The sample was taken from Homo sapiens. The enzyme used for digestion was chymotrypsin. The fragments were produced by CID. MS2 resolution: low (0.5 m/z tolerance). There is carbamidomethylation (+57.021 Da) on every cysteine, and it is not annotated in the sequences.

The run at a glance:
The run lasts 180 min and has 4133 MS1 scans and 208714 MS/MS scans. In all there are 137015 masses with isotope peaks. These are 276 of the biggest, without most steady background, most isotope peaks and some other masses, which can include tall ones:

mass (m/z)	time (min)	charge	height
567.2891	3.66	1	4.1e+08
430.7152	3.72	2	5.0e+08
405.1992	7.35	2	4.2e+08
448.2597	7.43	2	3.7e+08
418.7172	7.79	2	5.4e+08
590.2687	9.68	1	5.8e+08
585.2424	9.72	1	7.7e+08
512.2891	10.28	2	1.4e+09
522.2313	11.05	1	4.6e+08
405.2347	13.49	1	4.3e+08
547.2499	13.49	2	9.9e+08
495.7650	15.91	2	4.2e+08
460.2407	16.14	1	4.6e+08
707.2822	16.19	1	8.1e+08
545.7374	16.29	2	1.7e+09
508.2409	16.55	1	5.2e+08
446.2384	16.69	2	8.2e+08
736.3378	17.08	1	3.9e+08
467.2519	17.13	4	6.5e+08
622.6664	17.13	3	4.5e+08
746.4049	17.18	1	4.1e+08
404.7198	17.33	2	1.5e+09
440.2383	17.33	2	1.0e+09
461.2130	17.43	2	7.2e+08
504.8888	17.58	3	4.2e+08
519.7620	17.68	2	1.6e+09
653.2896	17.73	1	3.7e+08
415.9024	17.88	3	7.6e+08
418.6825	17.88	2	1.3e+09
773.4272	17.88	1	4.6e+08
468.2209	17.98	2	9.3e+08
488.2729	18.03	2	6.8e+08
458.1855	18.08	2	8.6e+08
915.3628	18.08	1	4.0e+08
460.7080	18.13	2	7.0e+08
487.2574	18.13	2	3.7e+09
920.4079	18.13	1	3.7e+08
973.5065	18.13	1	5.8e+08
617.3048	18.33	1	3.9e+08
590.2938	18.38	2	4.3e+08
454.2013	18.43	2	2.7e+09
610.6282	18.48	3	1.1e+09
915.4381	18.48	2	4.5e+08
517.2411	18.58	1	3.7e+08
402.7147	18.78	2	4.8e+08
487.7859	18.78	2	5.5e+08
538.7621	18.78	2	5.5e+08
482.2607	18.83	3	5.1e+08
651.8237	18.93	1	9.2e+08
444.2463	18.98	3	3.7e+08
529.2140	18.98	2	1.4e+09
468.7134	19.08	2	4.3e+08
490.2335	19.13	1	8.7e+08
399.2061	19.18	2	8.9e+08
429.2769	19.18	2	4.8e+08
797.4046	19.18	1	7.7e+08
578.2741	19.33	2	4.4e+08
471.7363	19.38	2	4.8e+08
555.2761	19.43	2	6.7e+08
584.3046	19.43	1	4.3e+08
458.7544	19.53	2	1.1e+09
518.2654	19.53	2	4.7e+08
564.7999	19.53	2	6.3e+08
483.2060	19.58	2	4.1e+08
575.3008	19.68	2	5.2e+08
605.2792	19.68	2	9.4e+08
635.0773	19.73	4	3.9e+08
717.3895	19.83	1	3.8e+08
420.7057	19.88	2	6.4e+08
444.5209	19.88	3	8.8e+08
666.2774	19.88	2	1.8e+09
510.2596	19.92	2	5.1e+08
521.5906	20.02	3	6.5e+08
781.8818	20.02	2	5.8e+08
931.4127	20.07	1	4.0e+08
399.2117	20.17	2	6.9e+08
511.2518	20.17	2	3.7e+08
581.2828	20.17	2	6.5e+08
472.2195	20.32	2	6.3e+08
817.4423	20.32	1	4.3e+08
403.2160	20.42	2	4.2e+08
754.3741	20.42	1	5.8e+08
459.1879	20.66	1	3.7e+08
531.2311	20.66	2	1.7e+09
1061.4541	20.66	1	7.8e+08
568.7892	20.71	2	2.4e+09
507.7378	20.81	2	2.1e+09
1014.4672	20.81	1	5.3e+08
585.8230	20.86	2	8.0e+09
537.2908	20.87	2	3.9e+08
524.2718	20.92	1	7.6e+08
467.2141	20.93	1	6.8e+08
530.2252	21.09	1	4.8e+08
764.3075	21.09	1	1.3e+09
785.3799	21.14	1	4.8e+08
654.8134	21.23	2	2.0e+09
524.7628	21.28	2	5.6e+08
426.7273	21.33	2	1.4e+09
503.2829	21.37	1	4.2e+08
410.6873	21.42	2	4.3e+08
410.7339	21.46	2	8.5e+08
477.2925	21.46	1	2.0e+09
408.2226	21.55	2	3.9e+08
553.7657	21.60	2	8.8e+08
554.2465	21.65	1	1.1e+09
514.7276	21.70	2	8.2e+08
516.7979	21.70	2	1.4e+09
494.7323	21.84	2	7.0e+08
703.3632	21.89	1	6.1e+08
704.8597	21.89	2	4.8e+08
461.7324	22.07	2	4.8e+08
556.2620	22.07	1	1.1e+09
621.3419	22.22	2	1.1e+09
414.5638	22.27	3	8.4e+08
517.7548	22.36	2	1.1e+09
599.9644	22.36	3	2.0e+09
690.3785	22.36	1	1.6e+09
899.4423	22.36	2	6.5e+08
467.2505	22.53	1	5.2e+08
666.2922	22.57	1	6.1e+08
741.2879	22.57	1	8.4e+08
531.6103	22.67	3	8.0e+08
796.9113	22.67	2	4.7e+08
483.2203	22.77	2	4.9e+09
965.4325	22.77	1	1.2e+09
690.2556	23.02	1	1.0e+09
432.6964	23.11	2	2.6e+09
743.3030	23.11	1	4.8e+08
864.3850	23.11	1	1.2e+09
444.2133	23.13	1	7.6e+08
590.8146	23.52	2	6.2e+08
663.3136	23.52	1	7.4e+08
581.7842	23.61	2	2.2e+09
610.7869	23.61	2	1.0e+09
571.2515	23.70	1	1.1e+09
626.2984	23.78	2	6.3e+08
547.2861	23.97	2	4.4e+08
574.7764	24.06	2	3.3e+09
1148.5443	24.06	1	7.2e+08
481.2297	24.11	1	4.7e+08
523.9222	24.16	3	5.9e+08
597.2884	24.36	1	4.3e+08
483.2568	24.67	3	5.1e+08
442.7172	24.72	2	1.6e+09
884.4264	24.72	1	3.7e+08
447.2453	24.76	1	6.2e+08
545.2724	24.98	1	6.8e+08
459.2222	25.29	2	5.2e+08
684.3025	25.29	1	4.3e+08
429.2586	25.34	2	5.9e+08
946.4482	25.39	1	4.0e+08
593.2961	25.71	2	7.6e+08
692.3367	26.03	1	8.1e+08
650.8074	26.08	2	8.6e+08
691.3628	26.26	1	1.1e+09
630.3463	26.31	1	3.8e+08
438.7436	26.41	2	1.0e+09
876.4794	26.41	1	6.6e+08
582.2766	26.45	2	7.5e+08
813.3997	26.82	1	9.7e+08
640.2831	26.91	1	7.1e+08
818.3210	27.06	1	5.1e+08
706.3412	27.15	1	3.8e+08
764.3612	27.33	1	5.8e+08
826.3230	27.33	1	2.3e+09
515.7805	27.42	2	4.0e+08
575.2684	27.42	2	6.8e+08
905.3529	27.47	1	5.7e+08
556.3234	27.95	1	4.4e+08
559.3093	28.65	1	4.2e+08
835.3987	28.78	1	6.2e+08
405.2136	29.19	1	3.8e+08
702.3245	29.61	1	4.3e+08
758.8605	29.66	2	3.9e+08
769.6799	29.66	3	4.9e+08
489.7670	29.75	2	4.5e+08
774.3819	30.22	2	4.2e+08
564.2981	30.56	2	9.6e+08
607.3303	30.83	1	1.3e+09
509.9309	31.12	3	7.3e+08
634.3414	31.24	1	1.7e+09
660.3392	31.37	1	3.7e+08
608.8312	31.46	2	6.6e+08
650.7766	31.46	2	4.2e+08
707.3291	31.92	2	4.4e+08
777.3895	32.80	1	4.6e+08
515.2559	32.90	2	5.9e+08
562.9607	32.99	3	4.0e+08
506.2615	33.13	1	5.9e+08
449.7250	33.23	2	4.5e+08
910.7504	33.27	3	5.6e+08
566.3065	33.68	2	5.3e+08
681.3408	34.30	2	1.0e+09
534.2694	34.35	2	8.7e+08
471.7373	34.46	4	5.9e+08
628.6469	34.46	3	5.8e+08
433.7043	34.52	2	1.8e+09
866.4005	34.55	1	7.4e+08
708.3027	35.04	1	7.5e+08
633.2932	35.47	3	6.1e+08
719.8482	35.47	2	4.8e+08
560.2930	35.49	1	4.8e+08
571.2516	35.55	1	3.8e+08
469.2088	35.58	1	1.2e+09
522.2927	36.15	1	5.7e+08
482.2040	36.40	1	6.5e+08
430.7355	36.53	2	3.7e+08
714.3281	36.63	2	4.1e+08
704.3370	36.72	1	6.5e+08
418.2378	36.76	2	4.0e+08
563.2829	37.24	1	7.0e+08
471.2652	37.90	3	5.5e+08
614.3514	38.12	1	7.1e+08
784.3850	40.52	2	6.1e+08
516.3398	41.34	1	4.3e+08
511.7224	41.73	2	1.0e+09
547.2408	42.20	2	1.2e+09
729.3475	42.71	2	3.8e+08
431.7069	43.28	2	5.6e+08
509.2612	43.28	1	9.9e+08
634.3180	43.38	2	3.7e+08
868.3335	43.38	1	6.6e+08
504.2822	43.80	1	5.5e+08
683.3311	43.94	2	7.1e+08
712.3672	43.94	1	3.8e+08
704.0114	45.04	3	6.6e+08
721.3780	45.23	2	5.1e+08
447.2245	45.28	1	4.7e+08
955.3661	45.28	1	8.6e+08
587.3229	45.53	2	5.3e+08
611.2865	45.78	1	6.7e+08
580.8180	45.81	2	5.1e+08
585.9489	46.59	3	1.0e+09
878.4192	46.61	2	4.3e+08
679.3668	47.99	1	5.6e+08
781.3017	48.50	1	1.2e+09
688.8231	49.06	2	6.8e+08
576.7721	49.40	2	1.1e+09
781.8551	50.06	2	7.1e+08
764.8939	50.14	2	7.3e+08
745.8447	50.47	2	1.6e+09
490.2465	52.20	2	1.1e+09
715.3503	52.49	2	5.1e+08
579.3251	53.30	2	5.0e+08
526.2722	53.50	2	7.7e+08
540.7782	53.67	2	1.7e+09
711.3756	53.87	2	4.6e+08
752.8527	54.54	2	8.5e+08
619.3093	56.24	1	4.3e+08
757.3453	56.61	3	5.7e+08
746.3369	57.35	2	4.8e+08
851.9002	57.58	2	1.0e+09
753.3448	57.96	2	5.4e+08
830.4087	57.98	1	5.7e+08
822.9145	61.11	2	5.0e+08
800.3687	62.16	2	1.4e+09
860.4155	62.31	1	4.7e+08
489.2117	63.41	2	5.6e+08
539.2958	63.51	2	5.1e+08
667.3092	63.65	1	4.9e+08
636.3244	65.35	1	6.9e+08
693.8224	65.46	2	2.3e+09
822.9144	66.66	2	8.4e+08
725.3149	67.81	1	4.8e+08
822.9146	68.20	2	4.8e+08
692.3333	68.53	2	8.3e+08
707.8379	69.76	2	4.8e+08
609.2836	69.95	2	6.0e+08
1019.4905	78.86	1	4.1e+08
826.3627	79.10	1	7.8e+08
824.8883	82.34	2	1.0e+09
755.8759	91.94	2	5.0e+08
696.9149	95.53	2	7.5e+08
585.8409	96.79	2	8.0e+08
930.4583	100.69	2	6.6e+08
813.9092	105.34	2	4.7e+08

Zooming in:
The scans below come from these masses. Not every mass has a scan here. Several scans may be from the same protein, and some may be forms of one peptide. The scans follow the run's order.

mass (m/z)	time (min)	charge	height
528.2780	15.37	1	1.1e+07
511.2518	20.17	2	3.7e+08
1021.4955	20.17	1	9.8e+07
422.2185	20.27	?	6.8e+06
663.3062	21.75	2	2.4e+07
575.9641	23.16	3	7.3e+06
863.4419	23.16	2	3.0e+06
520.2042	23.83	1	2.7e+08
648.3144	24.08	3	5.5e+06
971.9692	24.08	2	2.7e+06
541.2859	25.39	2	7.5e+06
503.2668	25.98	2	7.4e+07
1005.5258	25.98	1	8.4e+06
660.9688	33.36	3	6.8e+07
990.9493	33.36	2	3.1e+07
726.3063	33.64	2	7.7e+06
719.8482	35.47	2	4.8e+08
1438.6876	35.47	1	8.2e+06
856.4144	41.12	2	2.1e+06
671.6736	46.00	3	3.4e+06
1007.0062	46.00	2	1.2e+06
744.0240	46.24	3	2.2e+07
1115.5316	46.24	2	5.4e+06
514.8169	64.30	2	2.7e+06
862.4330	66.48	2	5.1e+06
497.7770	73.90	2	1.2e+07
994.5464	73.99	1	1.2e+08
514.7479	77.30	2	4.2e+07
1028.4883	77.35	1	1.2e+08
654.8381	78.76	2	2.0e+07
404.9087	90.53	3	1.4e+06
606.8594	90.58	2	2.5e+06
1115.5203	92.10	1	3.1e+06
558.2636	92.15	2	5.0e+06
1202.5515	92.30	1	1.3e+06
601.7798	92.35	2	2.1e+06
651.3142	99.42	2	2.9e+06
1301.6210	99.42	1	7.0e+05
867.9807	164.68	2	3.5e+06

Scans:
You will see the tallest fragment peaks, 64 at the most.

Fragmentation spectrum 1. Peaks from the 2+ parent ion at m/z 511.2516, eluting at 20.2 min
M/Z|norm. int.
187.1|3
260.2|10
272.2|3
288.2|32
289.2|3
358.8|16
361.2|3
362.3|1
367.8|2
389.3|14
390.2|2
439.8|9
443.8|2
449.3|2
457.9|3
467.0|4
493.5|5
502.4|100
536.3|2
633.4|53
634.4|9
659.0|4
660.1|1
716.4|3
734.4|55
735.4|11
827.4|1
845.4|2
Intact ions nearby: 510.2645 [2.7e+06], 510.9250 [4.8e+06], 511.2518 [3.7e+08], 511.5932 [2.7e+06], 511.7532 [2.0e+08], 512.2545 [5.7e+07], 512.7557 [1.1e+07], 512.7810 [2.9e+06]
Candidates, best first:
1) TWTPSSGKSA | firm, 99%
Source protein: Immunoglobulin heavy constant alpha 1 (IGHA1, P01876) (or a close relative)
Peak annotations: 362.3 is y4 | 449.3 is y5 | 536.3 is y6 | 633.4 is y7 | 734.4 is y8 | 367.8 is y8^2+ | 288.2 is b2 | 389.3 is b3 | 845.4 is b8 | 467.0 is b9^2+ | 716.4 is y8-H2O | 358.8 is y8-H2O^2+ | 827.4 is b8-H2O | 260.2 is a2 | 361.2 is a3 | 502.4 is precursor-H2O^2+ | 390.2 is b3 M+1 | 634.4 is y7 M+1 | 735.4 is y8 M+1

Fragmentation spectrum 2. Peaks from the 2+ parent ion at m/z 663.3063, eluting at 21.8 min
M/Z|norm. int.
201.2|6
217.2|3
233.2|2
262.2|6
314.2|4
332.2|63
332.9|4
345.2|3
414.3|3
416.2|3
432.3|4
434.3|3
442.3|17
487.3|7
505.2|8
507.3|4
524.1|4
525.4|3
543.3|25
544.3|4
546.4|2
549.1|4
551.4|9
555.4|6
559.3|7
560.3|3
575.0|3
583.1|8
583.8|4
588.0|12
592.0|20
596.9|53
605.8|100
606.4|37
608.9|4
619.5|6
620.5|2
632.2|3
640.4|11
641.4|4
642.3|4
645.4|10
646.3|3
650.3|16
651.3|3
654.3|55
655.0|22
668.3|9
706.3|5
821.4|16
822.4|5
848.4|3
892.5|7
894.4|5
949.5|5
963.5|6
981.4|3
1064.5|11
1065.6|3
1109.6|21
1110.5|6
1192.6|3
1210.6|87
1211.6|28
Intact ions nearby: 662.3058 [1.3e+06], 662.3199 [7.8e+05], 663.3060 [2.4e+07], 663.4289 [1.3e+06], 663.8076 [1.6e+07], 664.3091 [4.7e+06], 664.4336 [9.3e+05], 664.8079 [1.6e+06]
Candidates, best first:
1) TCTAAYPESKTP | firm, 99%
Source protein: Immunoglobulin heavy constant alpha 1 (IGHA1, P01876)
Peak annotations: 217.2 is y2 | 432.3 is y4 | 821.4 is y7 | 892.5 is y8 | 963.5 is y9 | 1064.5 is y10 | 262.2 is b2 | 434.3 is b4 | 505.2 is b5 | 668.3 is b6 | 894.4 is b8 | 981.4 is b9 | 1109.6 is b10 | 1210.6 is b11 | 605.8 is b11^2+ | 414.3 is y4-H2O | 543.3 is y5-H2O | 416.2 is b4-H2O | 487.3 is b5-H2O | 650.3 is b6-H2O | 1192.6 is b11-H2O | 596.9 is b11-H2O^2+ | 654.3 is precursor-H2O^2+ | 651.3 is b6-H2O M+1 | 822.4 is y7 M+1 | 1065.6 is y10 M+1 | 1110.5 is b10 M+1 | 1211.6 is b11 M+1

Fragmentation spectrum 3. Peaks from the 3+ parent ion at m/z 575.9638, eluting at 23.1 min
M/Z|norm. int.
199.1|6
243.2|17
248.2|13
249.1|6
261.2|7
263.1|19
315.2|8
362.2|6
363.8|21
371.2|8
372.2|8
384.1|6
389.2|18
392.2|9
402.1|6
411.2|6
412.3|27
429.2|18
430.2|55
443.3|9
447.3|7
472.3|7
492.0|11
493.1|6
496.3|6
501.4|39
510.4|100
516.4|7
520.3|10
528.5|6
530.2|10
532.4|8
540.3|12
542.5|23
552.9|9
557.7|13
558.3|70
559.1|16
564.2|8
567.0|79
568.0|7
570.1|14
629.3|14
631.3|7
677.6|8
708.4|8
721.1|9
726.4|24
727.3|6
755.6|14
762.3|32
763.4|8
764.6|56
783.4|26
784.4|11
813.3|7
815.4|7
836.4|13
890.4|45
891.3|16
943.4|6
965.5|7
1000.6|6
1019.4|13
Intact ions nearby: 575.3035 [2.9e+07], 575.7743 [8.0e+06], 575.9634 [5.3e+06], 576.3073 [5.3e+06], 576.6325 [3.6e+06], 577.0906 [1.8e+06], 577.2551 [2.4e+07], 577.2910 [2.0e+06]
Candidates, best first:
1) TPSSGKSAVQGPPERDL | firm, 98%
Source protein: Immunoglobulin heavy constant alpha 1 (IGHA1, P01876) (or a close relative)
Peak annotations: 629.3 is y5 | 315.2 is y5^2+ | 726.4 is y6 | 363.8 is y6^2+ | 783.4 is y7 | 392.2 is y7^2+ | 677.6 is y13^2+ | 721.1 is y14^2+ | 764.6 is y15^2+ | 510.4 is y15^3+ | 542.5 is y16^3+ | 199.1 is b2 | 430.2 is b5 | 558.3 is b6 | 815.4 is b9 | 943.4 is b10 | 472.3 is b10^2+ | 1000.6 is b11 | 708.4 is y6-H2O | 447.3 is y8-H2O^2+ | 412.3 is b5-H2O | 492.0 is b11-H2O^2+ | 540.3 is b6-H2O or b12-H2O^2+ | 570.1 is precursor-H2O^3+ | 559.1 is b6 M+1 | 727.3 is y6 M+1 | 784.4 is y7 M+1

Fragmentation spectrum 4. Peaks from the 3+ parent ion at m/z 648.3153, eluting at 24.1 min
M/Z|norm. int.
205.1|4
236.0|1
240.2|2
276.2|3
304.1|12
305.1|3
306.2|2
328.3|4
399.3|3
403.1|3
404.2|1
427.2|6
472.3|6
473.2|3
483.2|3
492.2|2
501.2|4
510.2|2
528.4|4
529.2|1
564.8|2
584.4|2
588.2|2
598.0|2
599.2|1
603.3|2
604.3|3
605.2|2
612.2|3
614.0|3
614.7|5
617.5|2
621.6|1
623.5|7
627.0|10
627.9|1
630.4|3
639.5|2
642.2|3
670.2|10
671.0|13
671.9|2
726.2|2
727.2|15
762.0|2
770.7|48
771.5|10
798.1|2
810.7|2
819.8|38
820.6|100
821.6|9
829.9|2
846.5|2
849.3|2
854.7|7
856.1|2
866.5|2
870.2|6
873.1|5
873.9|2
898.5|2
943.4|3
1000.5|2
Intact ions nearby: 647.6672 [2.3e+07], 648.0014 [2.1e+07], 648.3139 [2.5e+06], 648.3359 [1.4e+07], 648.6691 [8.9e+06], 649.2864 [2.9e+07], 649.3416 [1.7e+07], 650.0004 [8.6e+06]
Candidates, best first:
1) TPSSGKSAVQGPPERDLCG | good, 95%
Source protein: Immunoglobulin heavy constant alpha 1 (IGHA1, P01876) (or a close relative)
Peak annotations: 873.1 is y17^2+ | 854.7 is b17^2+ | 820.6 is y16-H2O^2+

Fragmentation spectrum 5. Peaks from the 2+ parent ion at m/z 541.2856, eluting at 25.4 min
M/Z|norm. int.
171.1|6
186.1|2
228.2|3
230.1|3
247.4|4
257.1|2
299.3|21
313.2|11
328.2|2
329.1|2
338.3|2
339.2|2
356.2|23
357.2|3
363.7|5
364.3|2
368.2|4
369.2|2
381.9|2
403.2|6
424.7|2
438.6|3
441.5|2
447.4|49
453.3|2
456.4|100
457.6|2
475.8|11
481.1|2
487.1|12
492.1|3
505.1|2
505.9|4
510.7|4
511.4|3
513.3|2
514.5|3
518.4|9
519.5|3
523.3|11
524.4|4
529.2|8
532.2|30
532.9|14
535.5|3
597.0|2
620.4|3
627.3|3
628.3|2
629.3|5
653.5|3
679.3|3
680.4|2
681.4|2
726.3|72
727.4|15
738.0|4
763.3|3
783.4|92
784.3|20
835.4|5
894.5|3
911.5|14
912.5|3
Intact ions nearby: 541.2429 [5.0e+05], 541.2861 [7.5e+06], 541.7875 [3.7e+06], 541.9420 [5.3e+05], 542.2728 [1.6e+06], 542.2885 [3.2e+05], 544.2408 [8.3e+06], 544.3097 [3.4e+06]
Against scan 3, the neutral mass is about 644.31 Da lighter. The peaks in common include that scan's y5, y6, y6^2+ and y7. Moved by the same mass: scan 3's b9 to 171.1 (b2 here), b10 to 299.3 (b3 here), b11 to 356.2 (b4 here).
Candidates, best first:
1) AVQGPPERDL | firm, 99%
Source protein: Immunoglobulin heavy constant alpha 1 (IGHA1, P01876) (or a close relative)
Peak annotations: 403.2 is y3 | 629.3 is y5 | 726.3 is y6 | 363.7 is y6^2+ | 783.4 is y7 | 911.5 is y8 | 456.4 is y8^2+ | 171.1 is b2 | 299.3 is b3 | 356.2 is b4 | 453.3 is b5 | 679.3 is b7 | 835.4 is b8 | 475.8 is b9^2+ | 894.5 is y8-NH3 | 447.4 is y8-H2O^2+ | 338.3 is b4-H2O | 328.2 is a4 | 357.2 is b4 M+1 | 727.4 is y6 M+1 | 784.3 is y7 M+1 | 912.5 is y8 M+1

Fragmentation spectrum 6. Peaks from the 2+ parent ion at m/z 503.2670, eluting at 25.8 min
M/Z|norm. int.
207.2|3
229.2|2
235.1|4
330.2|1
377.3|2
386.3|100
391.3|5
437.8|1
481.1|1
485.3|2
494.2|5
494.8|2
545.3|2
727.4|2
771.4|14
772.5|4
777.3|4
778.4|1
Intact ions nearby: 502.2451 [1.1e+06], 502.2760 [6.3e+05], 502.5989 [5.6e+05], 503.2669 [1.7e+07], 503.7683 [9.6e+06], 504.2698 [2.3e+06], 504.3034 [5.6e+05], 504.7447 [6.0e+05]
Candidates, best first:
1) AYPESKTPL | firm, 99%
Source protein: Immunoglobulin heavy constant alpha 1 (IGHA1, P01876)
Peak annotations: 229.2 is y2 | 330.2 is y3 | 771.4 is y7 | 386.3 is y7^2+ | 235.1 is b2 | 777.3 is b7 | 377.3 is y7-H2O^2+ | 207.2 is a2 | 494.2 is precursor-H2O^2+ | 772.5 is y7 M+1 | 778.4 is b7 M+1

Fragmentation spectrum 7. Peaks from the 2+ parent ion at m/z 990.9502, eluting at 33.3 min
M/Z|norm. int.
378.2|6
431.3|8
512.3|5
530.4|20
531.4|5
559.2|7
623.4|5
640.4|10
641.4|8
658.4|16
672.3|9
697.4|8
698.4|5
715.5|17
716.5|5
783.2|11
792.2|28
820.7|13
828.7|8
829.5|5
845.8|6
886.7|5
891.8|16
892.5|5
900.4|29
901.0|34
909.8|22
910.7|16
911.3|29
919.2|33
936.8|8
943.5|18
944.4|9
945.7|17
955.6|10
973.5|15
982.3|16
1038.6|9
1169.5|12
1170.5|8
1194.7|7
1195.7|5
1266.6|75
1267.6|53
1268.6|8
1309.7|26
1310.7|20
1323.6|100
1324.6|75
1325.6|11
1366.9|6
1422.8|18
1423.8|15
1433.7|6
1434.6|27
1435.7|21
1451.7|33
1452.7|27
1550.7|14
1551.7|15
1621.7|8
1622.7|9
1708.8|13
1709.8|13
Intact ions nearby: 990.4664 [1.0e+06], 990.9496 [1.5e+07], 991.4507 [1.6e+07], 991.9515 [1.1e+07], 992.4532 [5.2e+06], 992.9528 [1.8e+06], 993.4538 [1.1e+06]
Candidates, best first:
1) SGKSAVQGPPERDLCGCY | firm, 99%
Source protein: Immunoglobulin heavy constant alpha 1 (IGHA1, P01876) (or a close relative)
Peak annotations: 559.2 is y4 | 672.3 is y5 | 943.5 is y7 | 1169.5 is y9 | 1266.6 is y10 | 1323.6 is y11 | 1451.7 is y12 | 1550.7 is y13 | 1621.7 is y14 | 1708.8 is y15 | 919.2 is y16^2+ | 431.3 is b5 | 530.4 is b6 | 658.4 is b7 | 715.5 is b8 | 1038.6 is b11 | 1194.7 is b12 | 1309.7 is b13 | 1422.8 is b14 | 792.2 is b15^2+ | 820.7 is b16^2+ | 900.4 is b17^2+ | 1433.7 is y12-H2O | 1434.6 is y12-NH3 | 512.3 is b6-H2O | 640.4 is b7-H2O | 697.4 is b8-H2O | 982.3 is precursor-H2O^2+ | 531.4 is b6 M+1 | 716.5 is b8 M+1 | 944.4 is y7 M+1 | 1170.5 is y9 M+1 | 1195.7 is b12 M+1 | 1267.6 is y10 M+1 | 1310.7 is b13 M+1 | 1324.6 is y11 M+1 | 1423.8 is b14 M+1 | 1435.7 is y12-NH3 M+1 | 1452.7 is y12 M+1 | 1551.7 is y13 M+1 | 1622.7 is y14 M+1 | 1709.8 is y15 M+1

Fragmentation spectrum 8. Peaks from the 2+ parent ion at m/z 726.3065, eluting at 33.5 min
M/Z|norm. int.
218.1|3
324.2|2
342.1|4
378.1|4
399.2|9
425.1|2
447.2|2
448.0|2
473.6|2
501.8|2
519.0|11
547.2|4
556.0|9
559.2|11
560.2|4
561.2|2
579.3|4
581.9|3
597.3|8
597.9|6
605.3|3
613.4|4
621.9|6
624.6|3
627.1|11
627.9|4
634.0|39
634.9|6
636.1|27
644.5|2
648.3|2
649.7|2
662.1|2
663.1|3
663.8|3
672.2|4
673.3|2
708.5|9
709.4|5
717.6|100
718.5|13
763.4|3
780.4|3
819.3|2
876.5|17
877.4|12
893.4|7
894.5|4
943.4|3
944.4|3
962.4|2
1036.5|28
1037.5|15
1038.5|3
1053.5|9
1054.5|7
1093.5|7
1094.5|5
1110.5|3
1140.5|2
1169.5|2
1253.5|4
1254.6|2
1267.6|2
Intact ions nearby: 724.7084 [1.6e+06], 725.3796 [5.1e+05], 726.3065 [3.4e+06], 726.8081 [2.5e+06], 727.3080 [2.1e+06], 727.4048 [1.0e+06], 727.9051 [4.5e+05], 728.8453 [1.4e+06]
Compared with scan 7, this peptide measures about 529.29 Da lighter. Shared peaks include scan 7's y4, y5, y7 and y9. Moved by the same mass, divided by the ion's charge: scan 7's b13 to 780.4 (b7 here), b14 to 893.4 (b8 here), b16^2+ to 556.0 (b10^2+ here), b17^2+ to 636.1 (b11^2+ here).
Candidates, best first:
1) QGPPERDLCGCY | firm, 99%
Source protein: Immunoglobulin heavy constant alpha 1 (IGHA1, P01876) (or a close relative)
Peak annotations: 342.1 is y2 | 399.2 is y3 | 559.2 is y4 | 672.2 is y5 | 943.4 is y7 | 1169.5 is y9 | 634.0 is y10^2+ | 780.4 is b7 | 893.4 is b8 | 1053.5 is b9 | 1110.5 is b10 | 556.0 is b10^2+ | 636.1 is b11^2+ | 324.2 is y2-H2O | 648.3 is b6-NH3 | 763.4 is b7-NH3 | 876.5 is b8-NH3 | 1036.5 is b9-NH3 | 1093.5 is b10-NH3 | 1253.5 is b11-NH3 | 717.6 is precursor-H2O^2+ | 560.2 is y4 M+1 | 673.3 is y5 M+1 | 877.4 is b8-NH3 M+1 | 894.5 is b8 M+1 | 1037.5 is b9-NH3 M+1 | 1054.5 is b9 M+1 | 1094.5 is b10-NH3 M+1 | 1254.6 is b11-NH3 M+1

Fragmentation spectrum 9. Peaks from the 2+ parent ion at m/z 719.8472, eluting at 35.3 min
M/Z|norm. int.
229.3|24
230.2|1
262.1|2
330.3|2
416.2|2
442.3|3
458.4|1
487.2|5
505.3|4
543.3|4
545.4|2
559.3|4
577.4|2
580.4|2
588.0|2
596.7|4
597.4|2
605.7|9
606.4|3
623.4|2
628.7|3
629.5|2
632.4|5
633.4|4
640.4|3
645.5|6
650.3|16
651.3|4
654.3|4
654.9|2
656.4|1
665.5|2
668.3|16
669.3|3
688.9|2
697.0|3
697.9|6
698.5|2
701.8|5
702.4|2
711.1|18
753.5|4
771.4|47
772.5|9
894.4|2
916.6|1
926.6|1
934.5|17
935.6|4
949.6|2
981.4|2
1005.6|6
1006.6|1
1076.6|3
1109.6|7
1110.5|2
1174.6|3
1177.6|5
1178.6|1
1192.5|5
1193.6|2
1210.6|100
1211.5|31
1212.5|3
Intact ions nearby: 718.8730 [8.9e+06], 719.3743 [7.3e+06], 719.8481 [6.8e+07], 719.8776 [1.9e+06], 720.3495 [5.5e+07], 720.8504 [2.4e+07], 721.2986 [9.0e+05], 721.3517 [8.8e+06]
Relative to scan 2, this peptide measures about 113.08 Da heavier. The peaks in common include that scan's b2, b5, b6, b8, b9, b10, b11 and b11^2+. Moved by the same mass: scan 2's y2 to 330.3 (y3 here), y4 to 545.4 (y5 here), y7 to 934.5 (y8 here), y8 to 1005.6 (y9 here), y9 to 1076.6 (y10 here).
Candidates, best first:
1) TCTAAYPESKTPL | firm, 99%
Source protein: Immunoglobulin heavy constant alpha 1 (IGHA1, P01876)
Peak annotations: 229.3 is y2 | 330.3 is y3 | 458.4 is y4 | 545.4 is y5 | 771.4 is y7 | 934.5 is y8 | 1005.6 is y9 | 1076.6 is y10 | 1177.6 is y11 | 262.1 is b2 | 505.3 is b5 | 668.3 is b6 | 894.4 is b8 | 981.4 is b9 | 1109.6 is b10 | 1210.6 is b11 | 605.7 is b11^2+ | 656.4 is y6-H2O | 753.5 is y7-H2O | 916.6 is y8-H2O | 416.2 is b4-H2O | 487.2 is b5-H2O | 650.3 is b6-H2O | 1192.5 is b11-H2O | 640.4 is a6 | 711.1 is precursor-H2O^2+ | 772.5 is y7 M+1 | 935.6 is y8 M+1 | 1006.6 is y9 M+1 | 1110.5 is b10 M+1 | 1178.6 is y11 M+1 | 1211.5 is b11 M+1

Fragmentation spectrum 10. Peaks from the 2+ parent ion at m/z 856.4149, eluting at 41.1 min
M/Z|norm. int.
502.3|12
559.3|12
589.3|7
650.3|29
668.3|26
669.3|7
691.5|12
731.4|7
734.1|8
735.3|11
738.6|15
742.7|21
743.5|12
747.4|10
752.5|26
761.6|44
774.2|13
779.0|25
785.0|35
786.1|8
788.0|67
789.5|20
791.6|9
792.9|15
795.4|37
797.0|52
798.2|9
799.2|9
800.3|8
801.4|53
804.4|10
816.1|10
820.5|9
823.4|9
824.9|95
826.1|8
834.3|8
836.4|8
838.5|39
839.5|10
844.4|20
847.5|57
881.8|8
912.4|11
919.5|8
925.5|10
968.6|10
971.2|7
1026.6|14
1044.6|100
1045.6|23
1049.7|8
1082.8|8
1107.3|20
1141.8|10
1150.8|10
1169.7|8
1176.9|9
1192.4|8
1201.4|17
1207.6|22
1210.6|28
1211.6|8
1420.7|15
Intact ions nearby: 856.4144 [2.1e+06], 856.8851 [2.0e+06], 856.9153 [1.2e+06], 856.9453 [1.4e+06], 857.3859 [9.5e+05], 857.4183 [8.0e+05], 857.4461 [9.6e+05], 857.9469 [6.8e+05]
Against scan 9, this peptide measures about 273.14 Da heavier. Recurring here: scan 9's b6 and b11. Moved by the same mass: that scan's y2 to 502.3 (y5 here), y4 to 731.4 (y7 here), y7 to 1044.6 (y10 here), y8 to 1207.6 (y11 here).
Candidates, best first:
1) TCTAAYPESKTPLTAT | good, 90%
Source protein: Immunoglobulin heavy constant alpha 1 (IGHA1, P01876)
Peak annotations: 502.3 is y5 | 731.4 is y7 | 1044.6 is y10 | 1207.6 is y11 | 668.3 is b6 | 1210.6 is b11 | 1420.7 is b13 | 761.6 is b14^2+ | 1026.6 is y10-H2O | 650.3 is b6-H2O | 747.4 is b7-H2O | 797.0 is b15^2+ or y15-H2O^2+ | 847.5 is precursor-H2O^2+ | 669.3 is b6 M+1 | 1045.6 is y10 M+1 | 1211.6 is b11 M+1

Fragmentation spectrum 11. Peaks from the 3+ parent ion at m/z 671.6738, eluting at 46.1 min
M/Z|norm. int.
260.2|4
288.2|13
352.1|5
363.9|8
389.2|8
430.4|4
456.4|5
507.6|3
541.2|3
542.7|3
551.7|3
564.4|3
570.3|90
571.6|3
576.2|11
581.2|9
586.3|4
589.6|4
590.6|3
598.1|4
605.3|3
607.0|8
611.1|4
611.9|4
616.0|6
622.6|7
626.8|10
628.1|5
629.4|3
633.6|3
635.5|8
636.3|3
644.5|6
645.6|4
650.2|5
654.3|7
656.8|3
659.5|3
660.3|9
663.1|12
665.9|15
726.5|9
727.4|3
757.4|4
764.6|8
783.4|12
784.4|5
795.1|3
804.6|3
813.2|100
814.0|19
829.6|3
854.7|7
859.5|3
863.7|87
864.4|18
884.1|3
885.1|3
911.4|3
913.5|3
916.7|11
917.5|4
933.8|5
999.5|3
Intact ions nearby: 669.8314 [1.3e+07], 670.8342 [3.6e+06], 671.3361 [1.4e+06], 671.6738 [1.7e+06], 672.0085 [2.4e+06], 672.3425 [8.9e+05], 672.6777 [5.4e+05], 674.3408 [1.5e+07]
Relative to scan 3, this peptide measures about 287.13 Da heavier. The peaks in common include that scan's y5, y6 and y7.
Candidates, best first:
1) TWTPSSGKSAVQGPPERDL | firm, 99%
Source protein: Immunoglobulin heavy constant alpha 1 (IGHA1, P01876) (or a close relative)
Peak annotations: 629.4 is y5 | 726.5 is y6 | 783.4 is y7 | 911.4 is y8 | 813.2 is y16^2+ | 863.7 is y17^2+ | 288.2 is b2 | 389.2 is b3 | 660.3 is b6 | 644.5 is b13^2+ | 884.1 is b17^2+ | 635.5 is b13-H2O^2+ | 260.2 is a2 | 665.9 is precursor-H2O^3+ | 727.4 is y6 M+1 | 784.4 is y7 M+1

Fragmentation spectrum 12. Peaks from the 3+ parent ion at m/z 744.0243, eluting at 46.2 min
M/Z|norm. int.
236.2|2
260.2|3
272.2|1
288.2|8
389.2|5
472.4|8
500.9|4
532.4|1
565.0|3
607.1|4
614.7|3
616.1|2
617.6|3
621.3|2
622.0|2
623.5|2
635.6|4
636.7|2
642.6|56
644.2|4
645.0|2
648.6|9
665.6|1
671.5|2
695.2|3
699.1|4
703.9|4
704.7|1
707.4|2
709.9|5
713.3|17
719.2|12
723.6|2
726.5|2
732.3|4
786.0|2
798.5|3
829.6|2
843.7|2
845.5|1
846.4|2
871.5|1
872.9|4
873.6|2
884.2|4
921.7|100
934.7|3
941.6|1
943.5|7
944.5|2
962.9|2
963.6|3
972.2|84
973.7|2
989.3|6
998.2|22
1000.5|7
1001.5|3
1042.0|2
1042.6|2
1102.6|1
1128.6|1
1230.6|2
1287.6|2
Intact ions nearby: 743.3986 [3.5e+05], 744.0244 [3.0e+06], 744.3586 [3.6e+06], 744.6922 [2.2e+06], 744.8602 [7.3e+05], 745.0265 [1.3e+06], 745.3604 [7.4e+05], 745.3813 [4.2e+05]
Against scan 11, the neutral mass is about 217.05 Da heavier. The peaks in common include that scan's b2, b3, b13^2+ and b17^2+. Shifted by that mass, divided by the ion's charge: scan 11's y5 to 846.4 (y7 here), y6 to 943.5 (y8 here), y7 to 1000.5 (y9 here), y8 to 1128.6 (y10 here), y16^2+ to 921.7 (y18^2+ here).
Candidates, best first:
1) TWTPSSGKSAVQGPPERDLCG | firm, 99%
Source protein: Immunoglobulin heavy constant alpha 1 (IGHA1, P01876) (or a close relative)
Peak annotations: 846.4 is y7 | 943.5 is y8 | 472.4 is y8^2+ | 1000.5 is y9 | 500.9 is y9^2+ | 1128.6 is y10 | 565.0 is y10^2+ | 872.9 is y17^2+ | 921.7 is y18^2+ | 972.2 is y19^2+ | 648.6 is y19^3+ | 288.2 is b2 | 389.2 is b3 | 616.1 is b12^2+ | 644.2 is b13^2+ | 884.2 is b17^2+ | 998.2 is b19^2+ | 719.2 is b20^3+ | 713.3 is b20-H2O^3+ | 260.2 is a2 | 642.6 is y19-H2O^3+ or b6-H2O | 944.5 is y8 M+1 | 1001.5 is y9 M+1

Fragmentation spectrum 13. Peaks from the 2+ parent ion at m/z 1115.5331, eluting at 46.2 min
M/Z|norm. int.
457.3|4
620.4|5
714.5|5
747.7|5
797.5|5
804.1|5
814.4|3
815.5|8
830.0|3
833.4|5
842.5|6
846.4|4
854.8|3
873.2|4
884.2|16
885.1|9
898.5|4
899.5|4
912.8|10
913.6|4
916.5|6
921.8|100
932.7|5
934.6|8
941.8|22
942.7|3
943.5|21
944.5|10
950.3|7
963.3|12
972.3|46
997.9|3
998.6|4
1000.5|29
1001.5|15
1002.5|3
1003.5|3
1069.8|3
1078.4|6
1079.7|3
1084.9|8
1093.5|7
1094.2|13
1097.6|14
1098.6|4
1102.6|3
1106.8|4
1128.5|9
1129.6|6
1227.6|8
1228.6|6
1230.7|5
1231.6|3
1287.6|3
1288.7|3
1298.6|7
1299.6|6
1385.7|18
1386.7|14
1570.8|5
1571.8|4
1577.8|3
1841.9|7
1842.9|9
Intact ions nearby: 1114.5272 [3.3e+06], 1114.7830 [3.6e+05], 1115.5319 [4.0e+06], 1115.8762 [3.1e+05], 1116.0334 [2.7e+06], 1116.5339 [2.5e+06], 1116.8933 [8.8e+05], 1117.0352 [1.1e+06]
The same neutral mass as scan 12, in a different charge state and at about the same time. The peaks in common include scan 12's b17^2+, y7, y8, y9, y10, y17^2+, y18^2+ and y19^2+.
Candidates, best first:
1) TWTPSSGKSAVQGPPERDLCG | firm, 99%
Source protein: Immunoglobulin heavy constant alpha 1 (IGHA1, P01876) (or a close relative)
Peak annotations: 620.4 is y5 | 846.4 is y7 | 943.5 is y8 | 1000.5 is y9 | 1128.5 is y10 | 1227.6 is y11 | 1298.6 is y12 | 1385.7 is y13 | 1570.8 is y15 | 873.2 is y17^2+ | 1841.9 is y18 | 921.8 is y18^2+ | 972.3 is y19^2+ | 1003.5 is b10 | 1102.6 is b11 | 1230.7 is b12 | 1287.6 is b13 | 884.2 is b17^2+ | 941.8 is b18^2+ | 944.5 is y8 M+1 | 1001.5 is y9 M+1 | 1129.6 is y10 M+1 | 1228.6 is y11 M+1 | 1231.6 is b12 M+1 | 1288.7 is b13 M+1 | 1299.6 is y12 M+1 | 1386.7 is y13 M+1 | 1571.8 is y15 M+1 | 1842.9 is y18 M+1

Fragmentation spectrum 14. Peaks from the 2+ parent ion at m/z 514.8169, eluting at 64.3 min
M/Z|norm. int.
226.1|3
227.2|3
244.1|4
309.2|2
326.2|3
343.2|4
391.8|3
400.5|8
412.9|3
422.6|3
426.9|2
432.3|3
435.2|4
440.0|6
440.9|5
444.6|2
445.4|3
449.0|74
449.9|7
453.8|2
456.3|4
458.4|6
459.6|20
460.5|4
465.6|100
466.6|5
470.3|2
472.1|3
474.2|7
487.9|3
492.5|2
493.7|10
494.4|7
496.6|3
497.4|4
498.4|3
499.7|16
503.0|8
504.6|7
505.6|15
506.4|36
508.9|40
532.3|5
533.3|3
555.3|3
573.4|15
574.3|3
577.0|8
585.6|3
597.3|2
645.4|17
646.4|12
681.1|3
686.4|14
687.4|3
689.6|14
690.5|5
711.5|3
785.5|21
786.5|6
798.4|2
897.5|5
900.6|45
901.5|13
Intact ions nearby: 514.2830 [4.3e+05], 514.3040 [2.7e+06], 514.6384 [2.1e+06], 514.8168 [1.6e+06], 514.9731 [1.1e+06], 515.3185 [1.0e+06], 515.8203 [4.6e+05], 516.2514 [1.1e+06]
Candidates, best first:
1) KDVLVRWL | firm, 99%
Source protein: Immunoglobulin heavy constant alpha 1 (IGHA1, P01876) (or a close relative)
Peak annotations: 474.2 is y3 | 573.4 is y4 | 686.4 is y5 | 785.5 is y6 | 900.6 is y7 | 244.1 is b2 | 343.2 is b3 | 711.5 is b6 | 897.5 is b7 | 226.1 is b2-H2O | 326.2 is b3-NH3 | 574.3 is y4 M+1 | 687.4 is y5 M+1 | 786.5 is y6 M+1 | 901.5 is y7 M+1

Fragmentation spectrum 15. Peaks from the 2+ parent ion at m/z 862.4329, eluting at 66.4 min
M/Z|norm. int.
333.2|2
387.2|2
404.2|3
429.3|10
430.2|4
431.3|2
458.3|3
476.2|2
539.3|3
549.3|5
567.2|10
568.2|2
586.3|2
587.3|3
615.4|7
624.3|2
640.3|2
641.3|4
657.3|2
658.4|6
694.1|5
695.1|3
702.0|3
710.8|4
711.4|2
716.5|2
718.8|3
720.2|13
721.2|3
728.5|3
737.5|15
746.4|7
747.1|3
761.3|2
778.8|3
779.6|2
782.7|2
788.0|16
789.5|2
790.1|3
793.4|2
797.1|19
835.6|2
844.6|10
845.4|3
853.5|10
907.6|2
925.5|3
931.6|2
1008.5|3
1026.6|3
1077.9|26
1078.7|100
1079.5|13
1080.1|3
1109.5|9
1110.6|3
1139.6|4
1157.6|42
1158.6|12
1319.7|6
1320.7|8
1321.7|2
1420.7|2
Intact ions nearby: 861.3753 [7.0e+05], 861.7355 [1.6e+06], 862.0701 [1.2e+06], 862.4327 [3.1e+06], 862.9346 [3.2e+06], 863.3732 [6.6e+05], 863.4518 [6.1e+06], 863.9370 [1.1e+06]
Candidates, best first:
1) CTAAYPESKTPLTATL | firm, 99%
Source protein: Immunoglobulin heavy constant alpha 1 (IGHA1, P01876)
Peak annotations: 615.4 is y6 | 716.5 is y7 | 844.6 is y8 | 931.6 is y9 | 1157.6 is y11 | 1320.7 is y12 | 333.2 is b3 | 404.2 is b4 | 567.2 is b5 | 793.4 is b7 | 1008.5 is b9 | 1109.5 is b10 | 1319.7 is b12 | 1420.7 is b13 | 797.1 is b15^2+ | 1139.6 is y11-H2O | 549.3 is b5-H2O | 737.5 is b14-H2O^2+ | 788.0 is b15-H2O^2+ | 539.3 is a5 | 853.5 is precursor-H2O^2+ | 568.2 is b5 M+1 | 845.4 is y8 M+1 | 1110.6 is b10 M+1 | 1158.6 is y11 M+1 | 1321.7 is y12 M+1

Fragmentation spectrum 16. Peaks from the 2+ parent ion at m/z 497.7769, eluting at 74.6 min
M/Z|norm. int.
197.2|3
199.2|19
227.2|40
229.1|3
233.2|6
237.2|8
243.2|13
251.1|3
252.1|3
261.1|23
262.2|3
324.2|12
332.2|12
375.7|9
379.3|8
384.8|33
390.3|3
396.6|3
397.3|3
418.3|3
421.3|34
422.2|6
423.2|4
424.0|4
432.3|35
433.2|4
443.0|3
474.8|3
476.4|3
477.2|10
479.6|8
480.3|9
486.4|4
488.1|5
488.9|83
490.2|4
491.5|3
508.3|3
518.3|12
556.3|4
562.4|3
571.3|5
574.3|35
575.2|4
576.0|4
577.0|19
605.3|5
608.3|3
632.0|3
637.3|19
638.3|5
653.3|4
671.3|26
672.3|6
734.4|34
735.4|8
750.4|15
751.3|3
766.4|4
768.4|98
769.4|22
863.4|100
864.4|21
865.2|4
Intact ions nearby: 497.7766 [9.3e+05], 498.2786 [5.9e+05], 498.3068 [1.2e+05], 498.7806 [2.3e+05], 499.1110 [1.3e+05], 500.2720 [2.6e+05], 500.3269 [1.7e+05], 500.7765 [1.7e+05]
Candidates, best first:
1) LLPPPSEEL | firm, 99%
Source protein: Immunoglobulin heavy constant alpha 1 (IGHA1, P01876) (or a close relative)
Peak annotations: 261.1 is y2 | 390.3 is y3 | 477.2 is y4 | 574.3 is y5 | 671.3 is y6 | 768.4 is y7 | 227.2 is b2 | 324.2 is b3 | 421.3 is b4 | 518.3 is b5 | 605.3 is b6 | 734.4 is b7 | 863.4 is b8 | 243.2 is y2-H2O | 556.3 is y5-H2O | 653.3 is y6-H2O | 750.4 is y7-H2O | 199.2 is a2 | 488.9 is precursor-H2O^2+ | 422.2 is b4 M+1 | 575.2 is y5 M+1 | 672.3 is y6 M+1 | 735.4 is b7 M+1 | 751.3 is y7-H2O M+1 | 769.4 is y7 M+1 | 864.4 is b8 M+1

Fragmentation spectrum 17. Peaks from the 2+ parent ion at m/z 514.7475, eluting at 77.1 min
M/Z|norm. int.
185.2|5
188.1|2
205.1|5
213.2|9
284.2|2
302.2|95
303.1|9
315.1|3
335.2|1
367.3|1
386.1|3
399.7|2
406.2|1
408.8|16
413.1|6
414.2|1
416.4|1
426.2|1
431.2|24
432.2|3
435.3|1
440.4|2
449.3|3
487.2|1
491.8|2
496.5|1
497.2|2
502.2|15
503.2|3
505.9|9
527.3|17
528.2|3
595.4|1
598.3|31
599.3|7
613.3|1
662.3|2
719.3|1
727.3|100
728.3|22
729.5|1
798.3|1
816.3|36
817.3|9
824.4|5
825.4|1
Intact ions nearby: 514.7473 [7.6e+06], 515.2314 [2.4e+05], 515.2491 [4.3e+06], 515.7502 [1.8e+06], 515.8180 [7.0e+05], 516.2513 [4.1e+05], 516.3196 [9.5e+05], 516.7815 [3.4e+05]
Candidates, best first:
1) VLPGCAEPW | firm, 99%
Source protein: Immunoglobulin heavy constant alpha 1 (IGHA1, P01876)
Peak annotations: 205.1 is y1 | 302.2 is y2 | 431.2 is y3 | 502.2 is y4 | 816.3 is y7 | 213.2 is b2 | 367.3 is b4 | 527.3 is b5 | 598.3 is b6 | 727.3 is b7 | 824.4 is b8 | 188.1 is y1-NH3 | 413.1 is y3-H2O | 185.2 is a2 | 505.9 is precursor-H2O^2+ | 414.2 is y3-H2O M+1 | 432.2 is y3 M+1 | 503.2 is y4 M+1 | 528.2 is b5 M+1 | 599.3 is b6 M+1 | 728.3 is b7 M+1 | 817.3 is y7 M+1 | 825.4 is b8 M+1

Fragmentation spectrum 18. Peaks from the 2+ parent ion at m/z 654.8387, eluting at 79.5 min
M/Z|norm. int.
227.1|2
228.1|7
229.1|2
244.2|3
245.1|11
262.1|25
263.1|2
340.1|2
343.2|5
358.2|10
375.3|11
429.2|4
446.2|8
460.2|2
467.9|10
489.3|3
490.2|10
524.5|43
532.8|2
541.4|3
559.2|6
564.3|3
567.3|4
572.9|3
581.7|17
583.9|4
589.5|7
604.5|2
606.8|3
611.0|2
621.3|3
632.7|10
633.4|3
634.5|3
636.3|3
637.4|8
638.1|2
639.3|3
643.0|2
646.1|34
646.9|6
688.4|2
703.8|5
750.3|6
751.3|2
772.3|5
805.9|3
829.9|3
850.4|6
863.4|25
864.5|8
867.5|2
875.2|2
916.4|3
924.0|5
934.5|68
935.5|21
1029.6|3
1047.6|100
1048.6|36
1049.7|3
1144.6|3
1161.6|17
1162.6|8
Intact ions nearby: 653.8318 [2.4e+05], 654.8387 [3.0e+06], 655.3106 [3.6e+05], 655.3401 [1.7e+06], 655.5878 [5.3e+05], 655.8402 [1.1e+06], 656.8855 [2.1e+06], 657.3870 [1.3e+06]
Candidates, best first:
1) LPPPSEELALNE | firm, 99%
Source protein: Immunoglobulin heavy constant alpha 1 (IGHA1, P01876) (or a close relative)
Peak annotations: 262.1 is y2 | 375.3 is y3 | 446.2 is y4 | 559.2 is y5 | 688.4 is y6 | 621.3 is b6 | 750.3 is b7 | 863.4 is b8 | 934.5 is b9 | 1047.6 is b10 | 1161.6 is b11 | 245.1 is y2-NH3 | 358.2 is y3-NH3 | 429.2 is y4-NH3 | 916.4 is b9-H2O | 1029.6 is b10-H2O | 1144.6 is b11-NH3 | 646.1 is precursor-H2O^2+ | 751.3 is b7 M+1 | 864.5 is b8 M+1 | 935.5 is b9 M+1 | 1048.6 is b10 M+1 | 1162.6 is b11 M+1

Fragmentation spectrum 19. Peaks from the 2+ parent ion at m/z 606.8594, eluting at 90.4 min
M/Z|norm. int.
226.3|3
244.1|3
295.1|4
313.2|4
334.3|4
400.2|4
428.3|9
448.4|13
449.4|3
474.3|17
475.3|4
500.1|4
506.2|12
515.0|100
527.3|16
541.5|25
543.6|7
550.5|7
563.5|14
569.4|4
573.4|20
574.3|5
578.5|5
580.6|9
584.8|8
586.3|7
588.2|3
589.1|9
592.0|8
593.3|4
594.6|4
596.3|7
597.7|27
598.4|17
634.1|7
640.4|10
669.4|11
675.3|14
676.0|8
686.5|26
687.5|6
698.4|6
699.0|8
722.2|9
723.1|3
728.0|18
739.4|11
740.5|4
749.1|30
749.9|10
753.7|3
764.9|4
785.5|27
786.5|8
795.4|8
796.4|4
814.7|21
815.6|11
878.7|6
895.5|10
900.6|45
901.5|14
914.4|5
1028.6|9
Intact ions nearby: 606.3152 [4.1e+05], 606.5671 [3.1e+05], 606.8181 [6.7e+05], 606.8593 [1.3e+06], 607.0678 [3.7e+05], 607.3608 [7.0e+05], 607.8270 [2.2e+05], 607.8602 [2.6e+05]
Compared with scan 14, this peptide measures about 184.09 Da heavier. Shared peaks include that scan's y3, y4, y5, y6 and y7. Moved by the same mass: that scan's b2 to 428.3 (b4 here), b3 to 527.3 (b5 here), b6 to 895.5 (b8 here).
Candidates, best first:
1) SPKDVLVRWL | firm, 99%
Source protein: Immunoglobulin heavy constant alpha 1 (IGHA1, P01876) (or a close relative)
Peak annotations: 474.3 is y3 | 573.4 is y4 | 686.5 is y5 | 785.5 is y6 | 900.6 is y7 | 1028.6 is y8 | 515.0 is y8^2+ | 563.5 is y9^2+ | 313.2 is b3 | 428.3 is b4 | 527.3 is b5 | 640.4 is b6 | 739.4 is b7 | 895.5 is b8 | 448.4 is b8^2+ | 541.5 is b9^2+ | 669.4 is y5-NH3 | 295.1 is b3-H2O | 400.2 is a4 | 597.7 is precursor-H2O^2+ | 475.3 is y3 M+1 | 574.3 is y4 M+1 | 687.5 is y5 M+1 | 740.5 is b7 M+1 | 786.5 is y6 M+1 | 901.5 is y7 M+1

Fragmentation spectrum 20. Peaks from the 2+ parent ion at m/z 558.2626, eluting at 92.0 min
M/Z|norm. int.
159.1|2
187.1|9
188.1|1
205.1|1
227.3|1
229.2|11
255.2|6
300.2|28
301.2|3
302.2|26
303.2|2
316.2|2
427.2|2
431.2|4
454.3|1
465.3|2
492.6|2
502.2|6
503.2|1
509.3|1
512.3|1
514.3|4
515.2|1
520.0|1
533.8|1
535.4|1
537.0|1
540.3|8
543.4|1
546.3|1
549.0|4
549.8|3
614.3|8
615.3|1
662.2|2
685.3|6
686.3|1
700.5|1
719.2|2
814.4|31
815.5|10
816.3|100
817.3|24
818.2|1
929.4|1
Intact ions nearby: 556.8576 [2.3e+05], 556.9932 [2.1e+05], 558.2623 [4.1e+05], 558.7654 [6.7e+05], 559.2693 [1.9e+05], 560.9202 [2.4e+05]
Against scan 17, this peptide measures about 87.03 Da heavier. Shared peaks include scan 17's y2, y3, y4 and y7. Shifted by that mass: that scan's b2 to 300.2 (b3 here), b4 to 454.3 (b5 here), b5 to 614.3 (b6 here), b6 to 685.3 (b7 here), b7 to 814.4 (b8 here).
Candidates, best first:
1) SVLPGCAEPW | firm, 99%
Source protein: Immunoglobulin heavy constant alpha 1 (IGHA1, P01876)
Peak annotations: 302.2 is y2 | 431.2 is y3 | 502.2 is y4 | 719.2 is y6 | 816.3 is y7 | 187.1 is b2 | 300.2 is b3 | 454.3 is b5 | 614.3 is b6 | 685.3 is b7 | 814.4 is b8 | 503.2 is y4 M+1 | 615.3 is b6 M+1 | 686.3 is b7 M+1 | 815.5 is b8 M+1 | 817.3 is y7 M+1

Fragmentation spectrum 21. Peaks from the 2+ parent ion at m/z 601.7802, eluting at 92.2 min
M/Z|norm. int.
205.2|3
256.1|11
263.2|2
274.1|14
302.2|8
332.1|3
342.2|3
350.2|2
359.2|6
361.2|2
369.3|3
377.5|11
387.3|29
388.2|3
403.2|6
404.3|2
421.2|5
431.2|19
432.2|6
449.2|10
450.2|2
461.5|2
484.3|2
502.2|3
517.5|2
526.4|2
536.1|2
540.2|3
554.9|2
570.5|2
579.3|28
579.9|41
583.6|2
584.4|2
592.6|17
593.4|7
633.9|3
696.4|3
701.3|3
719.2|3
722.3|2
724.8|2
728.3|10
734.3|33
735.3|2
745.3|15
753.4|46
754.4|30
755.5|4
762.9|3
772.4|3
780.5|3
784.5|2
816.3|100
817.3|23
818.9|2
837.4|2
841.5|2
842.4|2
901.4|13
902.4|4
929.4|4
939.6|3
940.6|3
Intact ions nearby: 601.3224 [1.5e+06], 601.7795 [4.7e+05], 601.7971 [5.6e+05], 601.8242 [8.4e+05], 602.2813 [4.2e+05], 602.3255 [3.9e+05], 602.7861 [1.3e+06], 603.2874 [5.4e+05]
Compared with scan 20, the neutral mass is about 87.04 Da heavier. Recurring here: that scan's y2, y3, y4 and y7. Moved by the same mass: that scan's b2 to 274.1 (b3 here), b3 to 387.3 (b4 here), b7 to 772.4 (b8 here), b8 to 901.4 (b9 here).
Candidates, best first:
1) SSVLPGCAEPW | firm, 99%
Source protein: Immunoglobulin heavy constant alpha 1 (IGHA1, P01876)
Peak annotations: 205.2 is y1 | 302.2 is y2 | 431.2 is y3 | 502.2 is y4 | 816.3 is y7 | 929.4 is y8 | 274.1 is b3 | 387.3 is b4 | 772.4 is b8 | 901.4 is b9 | 256.1 is b3-H2O | 369.3 is b4-H2O | 359.2 is a4 | 592.6 is precursor-H2O^2+ | 388.2 is b4 M+1 | 432.2 is y3 M+1 | 817.3 is y7 M+1 | 902.4 is b9 M+1

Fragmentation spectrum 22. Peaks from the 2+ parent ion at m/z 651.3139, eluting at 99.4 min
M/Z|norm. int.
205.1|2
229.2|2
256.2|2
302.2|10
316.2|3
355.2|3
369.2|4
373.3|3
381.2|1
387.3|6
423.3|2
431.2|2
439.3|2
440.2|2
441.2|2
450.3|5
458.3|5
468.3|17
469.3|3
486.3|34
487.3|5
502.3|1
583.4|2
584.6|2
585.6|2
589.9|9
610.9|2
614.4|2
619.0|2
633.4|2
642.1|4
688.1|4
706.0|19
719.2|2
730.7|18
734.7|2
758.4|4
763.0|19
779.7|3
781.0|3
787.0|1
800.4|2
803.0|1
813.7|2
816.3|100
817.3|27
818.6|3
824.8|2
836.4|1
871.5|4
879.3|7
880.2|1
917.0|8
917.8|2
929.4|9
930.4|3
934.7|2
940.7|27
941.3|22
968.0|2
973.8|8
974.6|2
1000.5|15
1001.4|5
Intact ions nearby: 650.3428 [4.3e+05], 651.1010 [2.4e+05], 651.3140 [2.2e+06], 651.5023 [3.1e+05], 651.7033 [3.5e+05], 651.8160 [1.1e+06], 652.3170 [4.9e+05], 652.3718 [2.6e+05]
Against scan 21, the neutral mass is about 99.07 Da heavier. Recurring here: scan 21's y1, y2, y3, y4, y7 and y8. Moved by the same mass: scan 21's b3 to 373.3 (b4 here), b4 to 486.3 (b5 here), b8 to 871.5 (b9 here), b9 to 1000.5 (b10 here).
Candidates, best first:
1) VSSVLPGCAEPW | firm, 99%
Source protein: Immunoglobulin heavy constant alpha 1 (IGHA1, P01876)
Peak annotations: 205.1 is y1 | 302.2 is y2 | 431.2 is y3 | 502.3 is y4 | 816.3 is y7 | 929.4 is y8 | 373.3 is b4 | 486.3 is b5 | 800.4 is b8 | 871.5 is b9 | 1000.5 is b10 | 355.2 is b4-H2O | 468.3 is b5-H2O | 458.3 is a5 | 487.3 is b5 M+1 | 817.3 is y7 M+1 | 930.4 is y8 M+1 | 1001.4 is b10 M+1

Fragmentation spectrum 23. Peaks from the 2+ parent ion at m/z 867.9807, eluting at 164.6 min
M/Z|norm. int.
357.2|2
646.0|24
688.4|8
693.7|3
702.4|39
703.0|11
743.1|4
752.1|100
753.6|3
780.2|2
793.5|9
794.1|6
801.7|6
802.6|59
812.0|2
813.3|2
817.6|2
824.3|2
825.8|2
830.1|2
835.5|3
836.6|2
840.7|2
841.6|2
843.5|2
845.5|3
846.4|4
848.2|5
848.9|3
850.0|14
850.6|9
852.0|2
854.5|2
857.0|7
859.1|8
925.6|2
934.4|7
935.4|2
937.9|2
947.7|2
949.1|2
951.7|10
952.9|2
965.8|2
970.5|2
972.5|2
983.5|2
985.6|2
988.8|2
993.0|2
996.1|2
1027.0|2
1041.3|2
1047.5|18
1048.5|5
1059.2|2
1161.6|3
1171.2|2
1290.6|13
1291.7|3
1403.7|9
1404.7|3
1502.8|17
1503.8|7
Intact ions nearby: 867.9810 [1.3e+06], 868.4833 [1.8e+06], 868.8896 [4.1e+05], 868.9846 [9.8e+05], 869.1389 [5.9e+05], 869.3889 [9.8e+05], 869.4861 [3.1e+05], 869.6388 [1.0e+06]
Relative to scan 18, the neutral mass is about 426.28 Da heavier. The peaks in common include that scan's b9, b10 and b11. Moved by the same mass: that scan's y2 to 688.4 (y6 here).
Candidates, best first:
1) LPPPSEELALNELVTL | good, 90%
Source protein: Immunoglobulin heavy constant alpha 1 (IGHA1, P01876) (or a close relative)
Peak annotations: 688.4 is y6 | 934.4 is b9 | 1047.5 is b10 | 1161.6 is b11 | 1290.6 is b12 | 1403.7 is b13 | 1502.8 is b14 | 854.5 is y8-H2O | 845.5 is b8-H2O | 846.4 is b8-NH3 | 835.5 is a8 | 859.1 is precursor-H2O^2+ | 935.4 is b9 M+1 | 1048.5 is b10 M+1 | 1291.7 is b12 M+1 | 1404.7 is b13 M+1 | 1503.8 is b14 M+1

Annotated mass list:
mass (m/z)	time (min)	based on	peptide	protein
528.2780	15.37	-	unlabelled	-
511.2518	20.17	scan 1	TWTPSSGKSA	IGHA1 (or a close relative)
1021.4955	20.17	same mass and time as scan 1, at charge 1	TWTPSSGKSA	IGHA1 (or a close relative)
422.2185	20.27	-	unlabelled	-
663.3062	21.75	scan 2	TCTAAYPESKTP	IGHA1
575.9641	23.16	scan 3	TPSSGKSAVQGPPERDL	IGHA1 (or a close relative)
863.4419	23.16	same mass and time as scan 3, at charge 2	TPSSGKSAVQGPPERDL	IGHA1 (or a close relative)
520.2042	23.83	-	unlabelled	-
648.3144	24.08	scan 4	TPSSGKSAVQGPPERDLCG	IGHA1 (or a close relative)
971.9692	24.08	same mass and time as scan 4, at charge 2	TPSSGKSAVQGPPERDLCG	IGHA1 (or a close relative)
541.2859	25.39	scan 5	AVQGPPERDL	IGHA1 (or a close relative)
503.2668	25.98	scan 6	AYPESKTPL	IGHA1
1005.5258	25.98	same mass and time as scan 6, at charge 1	AYPESKTPL	IGHA1
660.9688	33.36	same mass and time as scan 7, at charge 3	SGKSAVQGPPERDLCGCY	IGHA1 (or a close relative)
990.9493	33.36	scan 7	SGKSAVQGPPERDLCGCY	IGHA1 (or a close relative)
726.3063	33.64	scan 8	QGPPERDLCGCY	IGHA1 (or a close relative)
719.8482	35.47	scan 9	TCTAAYPESKTPL	IGHA1
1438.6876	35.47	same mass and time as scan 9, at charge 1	TCTAAYPESKTPL	IGHA1
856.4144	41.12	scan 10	TCTAAYPESKTPLTAT	IGHA1
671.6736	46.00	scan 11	TWTPSSGKSAVQGPPERDL	IGHA1 (or a close relative)
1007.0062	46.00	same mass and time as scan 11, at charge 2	TWTPSSGKSAVQGPPERDL	IGHA1 (or a close relative)
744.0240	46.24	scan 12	TWTPSSGKSAVQGPPERDLCG	IGHA1 (or a close relative)
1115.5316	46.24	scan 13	TWTPSSGKSAVQGPPERDLCG	IGHA1 (or a close relative)
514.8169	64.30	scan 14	KDVLVRWL	IGHA1 (or a close relative)
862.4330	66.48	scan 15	CTAAYPESKTPLTATL	IGHA1
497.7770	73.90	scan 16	LLPPPSEEL	IGHA1 (or a close relative)
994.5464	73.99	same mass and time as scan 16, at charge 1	LLPPPSEEL	IGHA1 (or a close relative)
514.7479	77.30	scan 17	VLPGCAEPW	IGHA1
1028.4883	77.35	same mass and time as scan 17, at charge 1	VLPGCAEPW	IGHA1
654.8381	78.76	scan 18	LPPPSEELALNE	IGHA1 (or a close relative)
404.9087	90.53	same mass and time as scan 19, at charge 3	SPKDVLVRWL	IGHA1 (or a close relative)
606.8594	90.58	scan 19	SPKDVLVRWL	IGHA1 (or a close relative)
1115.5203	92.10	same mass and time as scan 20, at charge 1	SVLPGCAEPW	IGHA1
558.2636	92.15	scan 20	SVLPGCAEPW	IGHA1
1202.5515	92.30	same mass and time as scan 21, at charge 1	SSVLPGCAEPW	IGHA1
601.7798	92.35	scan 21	SSVLPGCAEPW	IGHA1
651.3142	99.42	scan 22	VSSVLPGCAEPW	IGHA1
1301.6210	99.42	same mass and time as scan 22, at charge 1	VSSVLPGCAEPW	IGHA1
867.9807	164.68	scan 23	LPPPSEELALNELVTL	IGHA1 (or a close relative)

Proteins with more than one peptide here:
- Scans 1, 2, 3, 4, 5, 6, 7, 8, 9, 10, 11, 12, 13, 14, 15, 16, 17, 18, 19, 20, 21, 22 and 23: 22 peptides of Immunoglobulin heavy constant alpha 1 (IGHA1, P01876). These scans cover residues 161-183, 185-196, 203-219, 232-248 and 256-265 of its 398 residues. 13 of the peptides could also come from a close relative.